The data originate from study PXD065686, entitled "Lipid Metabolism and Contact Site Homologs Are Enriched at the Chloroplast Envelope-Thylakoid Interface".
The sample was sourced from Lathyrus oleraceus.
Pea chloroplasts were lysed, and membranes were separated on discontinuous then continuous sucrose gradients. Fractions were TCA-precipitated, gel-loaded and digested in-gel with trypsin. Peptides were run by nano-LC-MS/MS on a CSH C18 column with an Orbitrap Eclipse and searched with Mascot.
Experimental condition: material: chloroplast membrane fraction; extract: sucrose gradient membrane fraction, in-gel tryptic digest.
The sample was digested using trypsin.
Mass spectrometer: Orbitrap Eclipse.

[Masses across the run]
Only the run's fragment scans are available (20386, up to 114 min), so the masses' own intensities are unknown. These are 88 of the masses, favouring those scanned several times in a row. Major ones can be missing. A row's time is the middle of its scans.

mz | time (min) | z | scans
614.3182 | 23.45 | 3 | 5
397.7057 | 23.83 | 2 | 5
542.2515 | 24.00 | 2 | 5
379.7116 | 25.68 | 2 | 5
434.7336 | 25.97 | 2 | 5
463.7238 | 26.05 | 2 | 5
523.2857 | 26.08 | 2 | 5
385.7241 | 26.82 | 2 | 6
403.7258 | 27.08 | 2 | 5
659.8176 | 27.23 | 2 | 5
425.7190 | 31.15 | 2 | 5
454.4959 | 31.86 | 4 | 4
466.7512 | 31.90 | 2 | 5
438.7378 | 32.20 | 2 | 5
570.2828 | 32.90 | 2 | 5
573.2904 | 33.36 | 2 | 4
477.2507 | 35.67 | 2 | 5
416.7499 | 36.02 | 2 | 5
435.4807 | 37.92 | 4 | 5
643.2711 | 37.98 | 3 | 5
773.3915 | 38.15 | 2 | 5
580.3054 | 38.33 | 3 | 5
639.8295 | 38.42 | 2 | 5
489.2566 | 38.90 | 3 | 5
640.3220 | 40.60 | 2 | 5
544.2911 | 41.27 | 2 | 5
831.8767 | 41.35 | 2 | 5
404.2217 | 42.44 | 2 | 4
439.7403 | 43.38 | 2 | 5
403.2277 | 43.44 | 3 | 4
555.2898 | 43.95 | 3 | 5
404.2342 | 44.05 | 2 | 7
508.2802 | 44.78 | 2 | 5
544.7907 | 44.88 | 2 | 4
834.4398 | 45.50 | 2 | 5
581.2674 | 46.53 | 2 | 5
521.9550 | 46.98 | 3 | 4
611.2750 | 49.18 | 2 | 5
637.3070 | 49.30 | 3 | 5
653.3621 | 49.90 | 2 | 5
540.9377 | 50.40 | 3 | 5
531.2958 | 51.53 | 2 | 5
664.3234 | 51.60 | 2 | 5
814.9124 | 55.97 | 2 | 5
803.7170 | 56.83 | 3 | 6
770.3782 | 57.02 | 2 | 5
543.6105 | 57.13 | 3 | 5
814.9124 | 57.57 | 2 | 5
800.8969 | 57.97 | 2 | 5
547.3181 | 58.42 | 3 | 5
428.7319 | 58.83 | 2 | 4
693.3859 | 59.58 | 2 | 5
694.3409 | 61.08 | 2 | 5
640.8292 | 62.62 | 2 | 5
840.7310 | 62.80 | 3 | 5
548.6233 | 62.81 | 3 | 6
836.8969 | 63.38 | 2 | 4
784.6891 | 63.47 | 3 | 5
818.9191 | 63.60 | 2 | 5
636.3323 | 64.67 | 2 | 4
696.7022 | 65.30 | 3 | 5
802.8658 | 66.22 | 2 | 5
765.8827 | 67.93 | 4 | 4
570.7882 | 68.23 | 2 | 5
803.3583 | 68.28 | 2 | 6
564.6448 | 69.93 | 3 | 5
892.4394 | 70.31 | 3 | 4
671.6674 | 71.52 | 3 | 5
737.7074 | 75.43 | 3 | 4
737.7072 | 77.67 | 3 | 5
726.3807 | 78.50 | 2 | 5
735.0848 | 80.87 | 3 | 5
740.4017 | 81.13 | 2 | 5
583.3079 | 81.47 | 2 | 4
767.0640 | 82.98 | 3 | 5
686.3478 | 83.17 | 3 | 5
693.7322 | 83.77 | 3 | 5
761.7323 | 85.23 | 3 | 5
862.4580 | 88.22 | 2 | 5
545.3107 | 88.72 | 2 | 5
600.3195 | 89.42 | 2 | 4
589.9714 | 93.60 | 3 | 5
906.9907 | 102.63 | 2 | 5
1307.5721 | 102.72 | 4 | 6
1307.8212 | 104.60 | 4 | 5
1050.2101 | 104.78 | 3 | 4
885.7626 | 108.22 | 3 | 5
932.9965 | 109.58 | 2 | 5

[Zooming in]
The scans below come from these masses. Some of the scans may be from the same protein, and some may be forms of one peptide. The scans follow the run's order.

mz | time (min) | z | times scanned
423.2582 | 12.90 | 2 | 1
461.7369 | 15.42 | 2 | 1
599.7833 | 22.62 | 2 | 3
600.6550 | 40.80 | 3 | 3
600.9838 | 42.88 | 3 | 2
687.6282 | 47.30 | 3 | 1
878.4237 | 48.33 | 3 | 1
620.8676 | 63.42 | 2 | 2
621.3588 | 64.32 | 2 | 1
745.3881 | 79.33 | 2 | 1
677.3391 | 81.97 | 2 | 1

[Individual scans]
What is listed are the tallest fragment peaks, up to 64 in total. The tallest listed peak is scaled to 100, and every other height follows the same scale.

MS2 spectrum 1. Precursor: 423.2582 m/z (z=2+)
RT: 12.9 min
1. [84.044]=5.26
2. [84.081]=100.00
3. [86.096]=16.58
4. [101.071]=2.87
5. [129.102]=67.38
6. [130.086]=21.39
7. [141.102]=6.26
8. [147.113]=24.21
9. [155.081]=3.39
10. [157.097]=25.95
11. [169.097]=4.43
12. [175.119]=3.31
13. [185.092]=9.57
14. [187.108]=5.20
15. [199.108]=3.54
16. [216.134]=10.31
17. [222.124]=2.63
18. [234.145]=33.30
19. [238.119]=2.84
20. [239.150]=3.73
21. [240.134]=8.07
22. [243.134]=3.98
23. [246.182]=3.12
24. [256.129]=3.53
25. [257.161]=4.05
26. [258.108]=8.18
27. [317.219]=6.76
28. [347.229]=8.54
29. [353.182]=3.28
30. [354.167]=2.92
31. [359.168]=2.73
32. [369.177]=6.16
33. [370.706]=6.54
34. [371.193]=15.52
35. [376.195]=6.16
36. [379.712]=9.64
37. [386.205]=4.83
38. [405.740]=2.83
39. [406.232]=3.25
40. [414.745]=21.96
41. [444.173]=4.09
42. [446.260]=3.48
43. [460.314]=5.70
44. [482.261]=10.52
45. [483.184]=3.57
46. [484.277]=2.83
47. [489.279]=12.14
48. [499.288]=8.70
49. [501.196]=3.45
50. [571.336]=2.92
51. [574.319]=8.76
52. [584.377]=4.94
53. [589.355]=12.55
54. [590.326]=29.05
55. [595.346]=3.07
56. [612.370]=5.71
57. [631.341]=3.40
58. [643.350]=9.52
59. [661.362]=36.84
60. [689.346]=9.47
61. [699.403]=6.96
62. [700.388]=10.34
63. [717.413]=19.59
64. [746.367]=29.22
Peptide: KQELISK
Confidence in the match: confident
Other candidates: -
Peaks accounted for: immonium E-H2O 84.044 | immonium K-NH3 84.081 | immonium L/I 86.096 | immonium Q 101.071 | y1-H2O 129.102 | y1-NH3 130.086 | y1 147.113 | y2-H2O 216.134 | y2 234.145 | b2-H2O 239.150 | b2-NH3 240.134 | b2 257.161 | y3 347.229 | int QEL-H2O 353.182 | b3-NH3 369.177 | int QEL 371.193 | b3 386.205 | precursor-NH3(2+) 414.745 | y4 460.314 | b4-NH3 482.261 | int QELI 484.277 | b4 499.288 | a5 584.377 | y5 589.355 | b5-NH3 595.346 | b5 612.370 | b6 699.403 | y6-NH3 700.388 | y6 717.413

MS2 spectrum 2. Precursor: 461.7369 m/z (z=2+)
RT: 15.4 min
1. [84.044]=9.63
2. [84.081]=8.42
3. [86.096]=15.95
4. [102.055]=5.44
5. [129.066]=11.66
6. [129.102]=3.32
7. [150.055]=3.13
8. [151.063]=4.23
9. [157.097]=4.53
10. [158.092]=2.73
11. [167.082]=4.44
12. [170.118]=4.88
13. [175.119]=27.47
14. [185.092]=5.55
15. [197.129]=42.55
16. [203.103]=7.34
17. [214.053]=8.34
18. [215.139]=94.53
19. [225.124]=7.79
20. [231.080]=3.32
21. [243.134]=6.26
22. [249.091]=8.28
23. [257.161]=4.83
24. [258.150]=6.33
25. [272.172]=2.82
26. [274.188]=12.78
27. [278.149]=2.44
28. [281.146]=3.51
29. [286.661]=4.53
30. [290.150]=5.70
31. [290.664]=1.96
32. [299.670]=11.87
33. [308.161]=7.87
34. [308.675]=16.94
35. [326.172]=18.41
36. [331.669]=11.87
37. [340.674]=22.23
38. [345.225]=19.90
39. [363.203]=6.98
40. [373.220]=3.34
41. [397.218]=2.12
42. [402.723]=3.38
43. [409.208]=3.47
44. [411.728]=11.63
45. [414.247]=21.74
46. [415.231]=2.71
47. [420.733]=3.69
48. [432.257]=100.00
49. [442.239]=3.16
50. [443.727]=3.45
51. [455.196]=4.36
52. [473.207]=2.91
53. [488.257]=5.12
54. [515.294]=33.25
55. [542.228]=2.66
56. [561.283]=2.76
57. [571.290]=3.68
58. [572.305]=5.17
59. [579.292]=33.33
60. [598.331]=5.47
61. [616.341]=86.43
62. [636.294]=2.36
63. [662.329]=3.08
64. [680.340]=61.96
Peptide: EITM[Oxidation]SAVR
Confidence in the match: confident
Other candidates: -
Peaks accounted for: immonium E-H2O 84.044 | immonium L/I 86.096 | a1 102.055 | y1-NH3 158.092 | y1 175.119 | a2 215.139 | b2-H2O 225.124 | int TM[Oxidation]-H2O 231.080 | b2 243.134 | int TM[Oxidation] 249.091 | y2-NH3 257.161 | y5-CH4SO(2+) 258.150 | y2 274.188 | y5-H2O(2+) 281.146 | y5(2+) 290.150 | y6-CH4SO(2+) 308.675 | b3-H2O 326.172 | y6-H2O(2+) 331.669 | y6(2+) 340.674 | y3 345.225 | y7(2+) 397.218 | y4-H2O 414.247 | y4-NH3 415.231 | y4 432.257 | b4-H2O 473.207 | y5-CH4SO 515.294 | y5-H2O 561.283 | y5 579.292 | y6-CH4SO 616.341 | y6-H2O 662.329 | y6 680.340

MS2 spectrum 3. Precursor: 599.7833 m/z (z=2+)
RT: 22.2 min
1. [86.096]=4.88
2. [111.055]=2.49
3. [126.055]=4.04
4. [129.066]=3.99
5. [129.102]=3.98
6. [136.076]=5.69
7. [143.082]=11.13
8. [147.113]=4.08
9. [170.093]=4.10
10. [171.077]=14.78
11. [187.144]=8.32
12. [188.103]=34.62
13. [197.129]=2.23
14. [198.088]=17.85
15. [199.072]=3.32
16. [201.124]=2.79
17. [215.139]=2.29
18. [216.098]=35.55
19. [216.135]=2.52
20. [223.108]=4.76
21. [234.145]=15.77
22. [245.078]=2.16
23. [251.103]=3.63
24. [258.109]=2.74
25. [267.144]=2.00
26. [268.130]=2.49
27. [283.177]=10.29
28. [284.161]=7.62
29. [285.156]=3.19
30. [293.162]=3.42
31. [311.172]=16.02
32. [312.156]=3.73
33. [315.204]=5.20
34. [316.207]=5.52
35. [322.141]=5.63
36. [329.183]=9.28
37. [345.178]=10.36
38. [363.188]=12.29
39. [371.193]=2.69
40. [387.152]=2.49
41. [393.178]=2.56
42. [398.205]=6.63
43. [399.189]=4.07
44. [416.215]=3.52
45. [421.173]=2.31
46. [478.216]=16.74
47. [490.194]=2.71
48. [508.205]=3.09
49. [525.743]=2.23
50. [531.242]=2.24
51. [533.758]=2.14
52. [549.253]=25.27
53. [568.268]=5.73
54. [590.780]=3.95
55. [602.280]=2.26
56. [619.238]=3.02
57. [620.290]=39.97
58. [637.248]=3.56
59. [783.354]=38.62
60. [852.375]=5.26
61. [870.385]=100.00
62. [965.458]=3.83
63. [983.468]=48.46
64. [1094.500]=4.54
Peptide: NTLSYAADESK
Confidence in the match: confident
Other candidates: -
Peaks accounted for: immonium L/I 86.096 | y1-H2O 129.102 | immonium Y 136.076 | int AA 143.082 | y1 147.113 | int TL-CO 187.144 | a2 188.103 | int TL-H2O 197.129 | b2-H2O 198.088 | b2-NH3 199.072 | int LS 201.124 | int TL 215.139 | b2 216.098 | y2-H2O 216.135 | int SY-CO 223.108 | y2 234.145 | int DE 245.078 | int SY 251.103 | int AAD 258.109 | b3-H2O 311.172 | b3-NH3 312.156 | int SYA 322.141 | b3 329.183 | y3-H2O 345.178 | y3 363.188 | int AADE 387.152 | int SYAA 393.178 | b4-H2O 398.205 | b4-NH3 399.189 | b4 416.215 | int YAAD 421.173 | y4 478.216 | y5-H2O 531.242 | y10-H2O(2+) 533.758 | y5 549.253 | precursor-H2O(2+) 590.780 | y6-H2O 602.280 | y6 620.290 | y7 783.354 | y8-H2O 852.375 | y8 870.385 | y9-H2O 965.458 | y9 983.468

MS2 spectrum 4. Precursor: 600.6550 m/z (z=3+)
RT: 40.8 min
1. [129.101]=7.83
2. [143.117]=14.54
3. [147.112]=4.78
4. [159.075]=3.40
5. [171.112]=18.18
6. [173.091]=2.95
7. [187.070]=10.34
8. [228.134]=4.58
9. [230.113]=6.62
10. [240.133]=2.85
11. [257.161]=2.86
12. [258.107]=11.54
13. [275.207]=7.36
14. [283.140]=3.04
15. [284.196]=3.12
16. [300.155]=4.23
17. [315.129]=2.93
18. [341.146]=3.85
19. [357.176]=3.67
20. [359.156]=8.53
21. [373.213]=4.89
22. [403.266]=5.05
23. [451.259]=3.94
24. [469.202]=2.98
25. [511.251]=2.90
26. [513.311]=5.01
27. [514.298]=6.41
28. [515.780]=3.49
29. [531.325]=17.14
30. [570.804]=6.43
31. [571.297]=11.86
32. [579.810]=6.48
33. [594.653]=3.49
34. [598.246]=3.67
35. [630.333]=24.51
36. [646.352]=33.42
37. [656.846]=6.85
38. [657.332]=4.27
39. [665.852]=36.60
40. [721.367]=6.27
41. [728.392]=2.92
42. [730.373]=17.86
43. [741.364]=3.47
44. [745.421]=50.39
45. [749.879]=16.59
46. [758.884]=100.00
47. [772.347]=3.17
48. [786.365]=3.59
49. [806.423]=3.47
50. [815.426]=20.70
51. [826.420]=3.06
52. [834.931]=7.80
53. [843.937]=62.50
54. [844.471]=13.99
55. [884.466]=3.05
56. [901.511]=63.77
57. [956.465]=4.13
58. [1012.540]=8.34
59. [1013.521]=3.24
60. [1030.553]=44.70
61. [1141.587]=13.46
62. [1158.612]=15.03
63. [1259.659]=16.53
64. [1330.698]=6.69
Peptide: LGLGEATQEGVVDQQKK
Confidence in the match: confident
Other candidates: -
Peaks accounted for: y1-H2O 129.101 | a2 143.117 | y1 147.112 | int GE-CO 159.075 | b2 171.112 | int AT 173.091 | int GE 187.070 | int GLG 228.134 | int TQ 230.113 | int QK 257.161 | int QE 258.107 | y2 275.207 | b3 284.196 | int LGE 300.155 | int QEG 315.129 | int TQE-H2O 341.146 | int GLGE 357.176 | int TQE 359.156 | y6(2+) 373.213 | y3 403.266 | y8(2+) 451.259 | y4-H2O 513.311 | y4-NH3 514.298 | y9(2+) 515.780 | y4 531.325 | y10-H2O(2+) 570.804 | y10-NH3(2+) 571.297 | y10(2+) 579.810 | precursor-H2O(3+) 594.653 | y11(2+) 630.333 | y5 646.352 | y12-H2O(2+) 656.846 | y12(2+) 665.852 | y13-H2O(2+) 721.367 | y6-NH3 728.392 | y13(2+) 730.373 | y6 745.421 | y14-H2O(2+) 749.879 | y14(2+) 758.884 | y15-H2O(2+) 806.423 | y15(2+) 815.426 | y16-H2O(2+) 834.931 | y16(2+) 843.937 | y8 901.511 | b10 956.465 | y9-H2O 1012.540 | y9-NH3 1013.521 | y9 1030.553 | y10-NH3 1141.587 | y10 1158.612 | y11 1259.659 | y12 1330.698

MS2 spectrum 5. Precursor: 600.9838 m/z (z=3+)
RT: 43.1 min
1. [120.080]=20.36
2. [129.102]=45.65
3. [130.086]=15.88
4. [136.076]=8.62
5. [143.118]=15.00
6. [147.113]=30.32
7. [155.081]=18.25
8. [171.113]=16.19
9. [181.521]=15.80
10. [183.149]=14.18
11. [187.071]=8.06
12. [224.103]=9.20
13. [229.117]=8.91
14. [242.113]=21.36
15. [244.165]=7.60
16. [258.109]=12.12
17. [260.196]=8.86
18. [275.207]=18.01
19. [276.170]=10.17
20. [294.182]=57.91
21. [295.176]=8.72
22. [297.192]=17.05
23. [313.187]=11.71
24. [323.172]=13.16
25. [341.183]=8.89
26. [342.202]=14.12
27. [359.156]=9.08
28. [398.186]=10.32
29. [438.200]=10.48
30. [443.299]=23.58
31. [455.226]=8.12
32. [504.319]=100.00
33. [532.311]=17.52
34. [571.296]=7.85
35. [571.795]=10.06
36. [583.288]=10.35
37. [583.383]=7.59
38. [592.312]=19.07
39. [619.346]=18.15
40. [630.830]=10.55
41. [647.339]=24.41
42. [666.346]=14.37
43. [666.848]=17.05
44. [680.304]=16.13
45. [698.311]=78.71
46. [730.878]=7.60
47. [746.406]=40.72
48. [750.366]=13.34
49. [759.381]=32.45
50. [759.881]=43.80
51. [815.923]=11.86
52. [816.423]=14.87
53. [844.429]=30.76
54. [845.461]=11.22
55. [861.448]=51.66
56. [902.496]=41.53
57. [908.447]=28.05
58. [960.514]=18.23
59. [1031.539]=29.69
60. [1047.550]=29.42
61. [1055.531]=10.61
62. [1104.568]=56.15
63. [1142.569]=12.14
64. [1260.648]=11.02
Compared with scan 4, this peptide measures about 0.99 Da heavier. The peaks in common include that scan's b2, y1 and y2. Shifted by that mass: that scan's y4 to 532.311, y5 to 647.339, y6 to 746.406, y8 to 902.496, y9 to 1031.539.
Peptide: LGLGEATQEGVVDQQ[Deamidated]KK
Confidence in the match: tentative
Other candidates: LGLGEATQEGVVDQ[Deamidated]QKK [doubtful]
The peaks do not settle the modification site.
Fragments explained for the leading candidate: y1-H2O 129.102 | y1-NH3 130.086 | a2 143.118 | y1 147.113 | b2 171.113 | int GEA 258.109 | y2 275.207 | int TQE 359.156 | y4 532.311 | y10-H2O(2+) 571.296 | y10-NH3(2+) 571.795 | y11(2+) 630.830 | y5 647.339 | y12(2+) 666.346 | y12(2+) iso1 666.848 | y6 746.406 | y14-H2O(2+) 750.366 | y14(2+) 759.381 | y14(2+) iso1 759.881 | y15(2+) 815.923 | y15(2+) iso1 816.423 | y16(2+) 844.429 | y8 902.496 | y9 1031.539 | b11 1055.531 | y10-NH3 1142.569 | y11 1260.648

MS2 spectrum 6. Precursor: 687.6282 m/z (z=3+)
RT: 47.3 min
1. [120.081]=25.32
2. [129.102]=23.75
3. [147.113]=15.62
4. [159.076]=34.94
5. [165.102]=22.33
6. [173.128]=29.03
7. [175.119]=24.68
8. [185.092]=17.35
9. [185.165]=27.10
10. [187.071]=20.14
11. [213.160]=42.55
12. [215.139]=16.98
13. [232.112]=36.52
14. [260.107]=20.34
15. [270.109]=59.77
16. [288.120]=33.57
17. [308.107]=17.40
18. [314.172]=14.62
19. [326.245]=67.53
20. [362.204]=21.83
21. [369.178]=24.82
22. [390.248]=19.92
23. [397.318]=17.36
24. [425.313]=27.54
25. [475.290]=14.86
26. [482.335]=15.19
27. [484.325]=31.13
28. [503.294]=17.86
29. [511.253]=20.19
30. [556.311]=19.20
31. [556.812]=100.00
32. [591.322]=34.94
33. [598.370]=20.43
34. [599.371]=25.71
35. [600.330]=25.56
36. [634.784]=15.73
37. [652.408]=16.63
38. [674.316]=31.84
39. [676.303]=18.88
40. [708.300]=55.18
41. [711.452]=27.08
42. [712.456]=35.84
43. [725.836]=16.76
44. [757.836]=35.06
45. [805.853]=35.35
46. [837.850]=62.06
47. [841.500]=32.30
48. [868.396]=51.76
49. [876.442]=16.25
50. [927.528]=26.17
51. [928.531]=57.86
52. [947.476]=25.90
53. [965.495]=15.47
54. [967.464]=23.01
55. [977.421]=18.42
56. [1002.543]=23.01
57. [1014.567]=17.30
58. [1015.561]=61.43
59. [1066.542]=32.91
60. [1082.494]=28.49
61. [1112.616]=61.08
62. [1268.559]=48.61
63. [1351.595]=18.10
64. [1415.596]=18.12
Peptide: DATVC[Carbamidomethyl]VM[Oxidation]GEDVGHYGGSYK
Confidence in the match: confident
Other candidates: -
Peaks accounted for: y1-H2O 129.102 | y1 147.113 | a2 159.076 | b2 187.071 | b3-H2O 270.109 | b3 288.120 | b4-H2O 369.178 | y5 511.253 | y12(2+) 634.784 | y6 674.316 | y13-CH4SO(2+) 676.303 | y13(2+) 708.300 | y14-CH4SO(2+) 725.836 | y14(2+) 757.836 | y15-CH4SO(2+) 805.853 | y15(2+) 837.850 | y8 868.396 | y9 967.464 | y10 1082.494 | y12 1268.559 | y13-CH4SO 1351.595 | y13 1415.596

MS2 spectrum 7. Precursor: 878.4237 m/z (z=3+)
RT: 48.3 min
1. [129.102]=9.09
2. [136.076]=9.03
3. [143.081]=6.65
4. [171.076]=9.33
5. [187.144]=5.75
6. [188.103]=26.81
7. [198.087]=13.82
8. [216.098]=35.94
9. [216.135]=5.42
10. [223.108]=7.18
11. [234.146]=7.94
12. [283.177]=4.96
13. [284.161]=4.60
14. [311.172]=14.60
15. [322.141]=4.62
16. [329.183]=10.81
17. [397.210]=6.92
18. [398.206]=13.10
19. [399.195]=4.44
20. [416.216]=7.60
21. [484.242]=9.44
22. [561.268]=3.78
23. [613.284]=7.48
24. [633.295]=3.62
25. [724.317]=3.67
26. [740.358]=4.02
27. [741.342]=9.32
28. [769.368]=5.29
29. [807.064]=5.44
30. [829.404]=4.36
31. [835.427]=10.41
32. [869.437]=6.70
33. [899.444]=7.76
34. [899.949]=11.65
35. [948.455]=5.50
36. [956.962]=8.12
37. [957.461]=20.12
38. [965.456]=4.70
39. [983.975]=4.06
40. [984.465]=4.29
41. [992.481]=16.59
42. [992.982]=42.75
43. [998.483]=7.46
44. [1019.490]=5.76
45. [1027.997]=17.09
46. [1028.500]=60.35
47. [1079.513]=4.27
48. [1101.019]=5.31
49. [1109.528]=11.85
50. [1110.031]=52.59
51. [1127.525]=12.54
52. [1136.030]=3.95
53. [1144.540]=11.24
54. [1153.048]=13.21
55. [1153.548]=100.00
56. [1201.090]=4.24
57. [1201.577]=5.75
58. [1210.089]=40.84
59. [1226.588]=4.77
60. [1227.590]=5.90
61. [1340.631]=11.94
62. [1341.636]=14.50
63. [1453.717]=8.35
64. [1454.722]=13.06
Compared with scan 3, the neutral mass is about 1434.70 Da heavier. The peaks in common include that scan's b2, b3, b4 and y2.
Peptide: NTLSYAADESKLNVEEKQESYSK
Confidence in the match: confident
Other candidates: -
Peaks accounted for: y1-H2O 129.102 | immonium Y 136.076 | int AA 143.081 | a2 188.103 | b2-H2O 198.087 | b2 216.098 | y2-H2O 216.135 | y2 234.146 | b3-H2O 311.172 | int SYA 322.141 | b3 329.183 | y3 397.210 | b4-H2O 398.206 | b4 416.216 | y4 484.242 | b5-H2O 561.268 | y5 613.284 | b6-NH3 633.295 | y6-NH3 724.317 | y6 741.342 | y7 869.437 | y15(2+) 899.444 | y15(2+) iso1 899.949 | y16-NH3(2+) 948.455 | y16(2+) 956.962 | y17-NH3(2+) 983.975 | y17(2+) 992.481 | y8 998.483 | y18-NH3(2+) 1019.490 | y18(2+) 1027.997 | y19-NH3(2+) 1101.019 | y19(2+) 1109.528 | b20-H2O(2+) 1110.031 | y9 1127.525 | y20-NH3(2+) 1144.540 | y20(2+) 1153.048 | y21-NH3(2+) 1201.090 | y10 1226.588 | y10 iso1 1227.590 | y11 1340.631 | y11 iso1 1341.636 | y12 1453.717 | y12 iso1 1454.722

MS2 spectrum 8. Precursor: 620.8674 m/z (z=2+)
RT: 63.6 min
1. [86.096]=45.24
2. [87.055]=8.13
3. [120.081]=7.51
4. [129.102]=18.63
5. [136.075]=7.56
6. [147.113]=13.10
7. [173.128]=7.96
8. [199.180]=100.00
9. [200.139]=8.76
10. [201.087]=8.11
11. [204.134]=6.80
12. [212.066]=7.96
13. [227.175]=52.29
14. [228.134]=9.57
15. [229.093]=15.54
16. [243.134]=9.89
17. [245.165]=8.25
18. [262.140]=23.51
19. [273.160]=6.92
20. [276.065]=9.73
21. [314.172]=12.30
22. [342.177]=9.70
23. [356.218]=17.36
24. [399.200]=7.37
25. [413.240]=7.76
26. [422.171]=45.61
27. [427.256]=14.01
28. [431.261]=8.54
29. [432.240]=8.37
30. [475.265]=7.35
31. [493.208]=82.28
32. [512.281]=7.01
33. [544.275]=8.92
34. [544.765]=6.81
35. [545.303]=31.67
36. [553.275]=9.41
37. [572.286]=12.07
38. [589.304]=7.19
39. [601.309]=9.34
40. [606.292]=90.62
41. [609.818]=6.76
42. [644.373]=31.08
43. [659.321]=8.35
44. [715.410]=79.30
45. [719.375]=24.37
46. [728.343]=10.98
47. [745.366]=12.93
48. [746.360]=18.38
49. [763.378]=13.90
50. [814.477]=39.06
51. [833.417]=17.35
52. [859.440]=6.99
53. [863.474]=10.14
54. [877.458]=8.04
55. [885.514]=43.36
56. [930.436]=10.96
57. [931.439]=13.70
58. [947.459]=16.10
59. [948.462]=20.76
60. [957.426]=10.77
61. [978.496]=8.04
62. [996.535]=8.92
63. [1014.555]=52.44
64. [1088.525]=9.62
Peptide: LLEAVAVNNLGK
Confidence in the match: confident
Other candidates: -
Peaks accounted for: immonium L/I 86.096 | immonium N 87.055 | y1-H2O 129.102 | y1 147.113 | a2 199.180 | int NL-CO 200.139 | int EA 201.087 | y2 204.134 | b2 227.175 | int NL 228.134 | int NN 229.093 | int LE 243.134 | int LEA 314.172 | int NNL 342.177 | b3 356.218 | int AVNN 399.200 | int LEAV 413.240 | b4 427.256 | y4 431.261 | y5 545.303 | y6 644.373 | y7 715.410 | y8 814.477 | y9 885.514 | y10 1014.555

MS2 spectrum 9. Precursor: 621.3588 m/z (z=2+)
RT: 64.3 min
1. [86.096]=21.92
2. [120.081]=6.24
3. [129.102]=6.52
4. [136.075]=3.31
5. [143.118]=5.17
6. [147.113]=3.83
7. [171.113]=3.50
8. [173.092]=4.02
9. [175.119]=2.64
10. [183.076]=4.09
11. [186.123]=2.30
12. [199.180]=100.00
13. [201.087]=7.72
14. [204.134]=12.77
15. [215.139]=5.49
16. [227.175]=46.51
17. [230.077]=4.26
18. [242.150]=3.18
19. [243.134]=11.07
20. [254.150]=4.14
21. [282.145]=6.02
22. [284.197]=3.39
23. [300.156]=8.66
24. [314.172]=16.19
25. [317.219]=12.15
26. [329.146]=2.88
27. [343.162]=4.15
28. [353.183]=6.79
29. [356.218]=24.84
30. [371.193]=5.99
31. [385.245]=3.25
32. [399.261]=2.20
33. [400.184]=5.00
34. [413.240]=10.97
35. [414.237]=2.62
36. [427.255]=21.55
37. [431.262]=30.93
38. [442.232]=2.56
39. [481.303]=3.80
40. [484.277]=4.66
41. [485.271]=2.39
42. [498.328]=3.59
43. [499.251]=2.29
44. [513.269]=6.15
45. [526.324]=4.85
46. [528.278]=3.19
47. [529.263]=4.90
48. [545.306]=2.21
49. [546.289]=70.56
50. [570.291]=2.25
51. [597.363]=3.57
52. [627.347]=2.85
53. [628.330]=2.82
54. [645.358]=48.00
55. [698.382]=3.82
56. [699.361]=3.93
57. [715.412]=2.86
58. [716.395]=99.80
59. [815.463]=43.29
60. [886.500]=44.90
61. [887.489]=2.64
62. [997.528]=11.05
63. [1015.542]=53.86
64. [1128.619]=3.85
Against scan 8, this peptide measures about 0.98 Da heavier. The peaks in common include that scan's b2, b3, b4, y1, y2 and y4. Moved by the same mass: that scan's y5 to 546.289, y6 to 645.358, y7 to 716.395, y8 to 815.463, y9 to 886.500.
Peptide: LLEAVAVN[Deamidated]NLGK
Confidence in the match: confident
Other candidates: -
Peaks accounted for: immonium L/I 86.096 | y1-H2O 129.102 | int AV-CO 143.118 | y1 147.113 | int AV 171.113 | int EA-CO 173.092 | int EA-H2O 183.076 | y2-H2O 186.123 | a2 199.180 | int EA 201.087 | y2 204.134 | int LE-CO 215.139 | b2 227.175 | int N[Deamidated]N 230.077 | int AVA 242.150 | int LE 243.134 | int EAV-H2O 282.145 | int EAV 300.156 | int LEA 314.172 | y3 317.219 | int VN[Deamidated]N 329.146 | int N[Deamidated]NL 343.162 | b3 356.218 | int EAVA 371.193 | a4 399.261 | int AVN[Deamidated]N 400.184 | int LEAV 413.240 | y4-NH3 414.237 | b4 427.255 | y4 431.262 | int VN[Deamidated]NL 442.232 | a5 498.328 | b5 526.324 | y5-NH3 529.263 | y5 546.289 | b6 597.363 | y6-NH3 628.330 | y6 645.358 | y7 716.395 | y8 815.463 | y9 886.500 | y10-H2O 997.528 | y10 1015.542 | y11 1128.619

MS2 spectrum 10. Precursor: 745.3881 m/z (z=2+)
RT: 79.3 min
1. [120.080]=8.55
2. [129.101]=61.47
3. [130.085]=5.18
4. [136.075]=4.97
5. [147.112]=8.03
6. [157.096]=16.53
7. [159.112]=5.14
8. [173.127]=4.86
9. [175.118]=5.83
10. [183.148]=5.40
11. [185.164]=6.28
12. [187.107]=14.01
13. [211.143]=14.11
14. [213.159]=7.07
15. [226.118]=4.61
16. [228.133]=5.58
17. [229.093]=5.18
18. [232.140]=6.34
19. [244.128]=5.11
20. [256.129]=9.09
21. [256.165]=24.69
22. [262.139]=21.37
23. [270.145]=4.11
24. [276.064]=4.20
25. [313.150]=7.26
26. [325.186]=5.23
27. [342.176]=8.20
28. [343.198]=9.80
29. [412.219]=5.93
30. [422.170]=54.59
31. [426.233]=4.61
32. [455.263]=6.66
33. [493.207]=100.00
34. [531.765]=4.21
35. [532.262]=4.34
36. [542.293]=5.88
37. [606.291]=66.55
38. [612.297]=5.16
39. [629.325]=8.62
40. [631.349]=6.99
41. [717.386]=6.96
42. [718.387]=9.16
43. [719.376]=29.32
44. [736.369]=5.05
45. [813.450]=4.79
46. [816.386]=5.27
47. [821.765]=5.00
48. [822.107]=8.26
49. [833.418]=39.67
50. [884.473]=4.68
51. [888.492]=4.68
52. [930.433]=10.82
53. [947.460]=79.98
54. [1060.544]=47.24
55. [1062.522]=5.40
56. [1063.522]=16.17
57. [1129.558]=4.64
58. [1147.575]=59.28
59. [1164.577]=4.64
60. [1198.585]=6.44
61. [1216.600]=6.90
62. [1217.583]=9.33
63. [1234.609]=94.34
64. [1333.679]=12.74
Peptide: GVVSSLNNLLAC[Carbamidomethyl]DK
Confidence in the match: confident
Other candidates: -
Peaks accounted for: a2 129.101 | y1-NH3 130.085 | y1 147.112 | b2 157.096 | int VS-CO 159.112 | int VS 187.107 | int LN 228.133 | int NN 229.093 | y2-H2O 244.128 | b3 256.165 | y2 262.139 | int C[Carbamidomethyl]D 276.064 | b4-H2O 325.186 | int LNN 342.176 | b4 343.198 | b5-H2O 412.219 | y3 422.170 | int LNNL 455.263 | y4 493.207 | y5 606.291 | y6 719.376 | y7-NH3 816.386 | y7 833.418 | y8-NH3 930.433 | y8 947.460 | y9 1060.544 | y10-H2O 1129.558 | y10 1147.575 | y11-H2O 1216.600 | y11-NH3 1217.583 | y11 1234.609 | y12 1333.679

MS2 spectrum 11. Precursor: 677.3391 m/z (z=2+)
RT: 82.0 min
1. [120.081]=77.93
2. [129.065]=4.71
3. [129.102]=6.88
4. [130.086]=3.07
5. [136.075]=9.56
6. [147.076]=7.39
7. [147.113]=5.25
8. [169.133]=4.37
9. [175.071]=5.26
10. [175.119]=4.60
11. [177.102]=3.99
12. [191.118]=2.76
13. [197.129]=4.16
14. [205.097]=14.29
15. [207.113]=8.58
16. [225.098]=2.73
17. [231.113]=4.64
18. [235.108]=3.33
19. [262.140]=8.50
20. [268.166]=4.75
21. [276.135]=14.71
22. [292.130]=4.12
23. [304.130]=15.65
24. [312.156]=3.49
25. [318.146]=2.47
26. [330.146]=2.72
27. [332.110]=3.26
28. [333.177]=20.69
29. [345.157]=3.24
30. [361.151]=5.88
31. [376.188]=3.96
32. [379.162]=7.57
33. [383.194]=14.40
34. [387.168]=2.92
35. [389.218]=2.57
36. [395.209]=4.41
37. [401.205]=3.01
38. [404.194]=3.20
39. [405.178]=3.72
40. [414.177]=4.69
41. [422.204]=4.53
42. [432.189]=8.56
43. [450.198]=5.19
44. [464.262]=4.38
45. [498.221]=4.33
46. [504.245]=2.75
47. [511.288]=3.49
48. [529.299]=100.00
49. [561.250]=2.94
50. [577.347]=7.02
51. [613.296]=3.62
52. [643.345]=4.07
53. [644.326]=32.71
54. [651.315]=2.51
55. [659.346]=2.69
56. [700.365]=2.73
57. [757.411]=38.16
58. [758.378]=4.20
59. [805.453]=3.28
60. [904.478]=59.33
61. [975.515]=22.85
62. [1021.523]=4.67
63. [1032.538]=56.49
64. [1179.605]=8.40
Peptide: SSFGAFLDPVADK
Confidence in the match: confident
Other candidates: -
Peaks accounted for: immonium F 120.081 | int GA 129.065 | y1-H2O 129.102 | y1-NH3 130.086 | a2 147.076 | y1 147.113 | int PV-CO 169.133 | b2 175.071 | int FG-CO 177.102 | int PV 197.129 | int FG 205.097 | int SF-CO 207.113 | int SF 235.108 | y2 262.140 | int PVA 268.166 | int FGA 276.135 | int SFG 292.130 | b3-H2O 304.130 | int DPV 312.156 | y3 333.177 | b4-H2O 361.151 | int FLD 376.188 | b4 379.162 | int DPVA 383.194 | int GAFL 389.218 | a5 422.204 | b5-H2O 432.189 | b5 450.198 | y5-H2O 511.288 | y5 529.299 | y6 644.326 | y7 757.411 | y8 904.478 | y9 975.515 | y10 1032.538 | y11 1179.605

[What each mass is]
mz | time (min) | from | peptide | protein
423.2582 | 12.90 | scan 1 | KQELISK | Protein FLUORESCENT IN BLUE LIGHT, chloroplastic (A0A9D5AX20)
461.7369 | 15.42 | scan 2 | EITM[Oxidation]SAVR | Phosphoenolpyruvate carboxylase 4 (A0A9D5BLR0)
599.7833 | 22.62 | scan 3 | NTLSYAADESK | FAX1
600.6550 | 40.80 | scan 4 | LGLGEATQEGVVDQQKK | FAX1
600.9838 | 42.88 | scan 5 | LGLGEATQEGVVDQQ[Deamidated]KK (site uncertain) | FAX1
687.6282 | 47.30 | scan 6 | DATVC[Carbamidomethyl]VM[Oxidation]GEDVGHYGGSYK | pyruvate dehydrogenase (acetyl-transferring) (A0A9D4VME0)
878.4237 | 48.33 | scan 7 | NTLSYAADESKLNVEEKQESYSK | FAX1
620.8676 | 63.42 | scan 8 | LLEAVAVNNLGK | Phosphoenolpyruvate carboxylase 4 (A0A9D5BLR0)
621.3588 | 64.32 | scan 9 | LLEAVAVN[Deamidated]NLGK | Phosphoenolpyruvate carboxylase 4 (A0A9D5BLR0)
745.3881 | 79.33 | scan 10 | GVVSSLNNLLAC[Carbamidomethyl]DK | a variant or close relative of TIC110
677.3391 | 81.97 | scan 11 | SSFGAFLDPVADK | Phosphoenolpyruvate carboxylase 4 (A0A9D5BLR0)

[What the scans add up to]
- Scans 2, 8, 9 and 11: 3 peptides of Phosphoenolpyruvate carboxylase 4 (KIW84_013924, A0A9D5BLR0). These scans cover residues 141-153, 191-198 and 208-219 of its 664 residues.
- Scans 3, 4, 5 and 7: 3 peptides of Plastid inner envelope membrane protein (FAX1, A0A0B4R6Z8). These scans cover residues 57-79 and 88-104 of its 232 residues.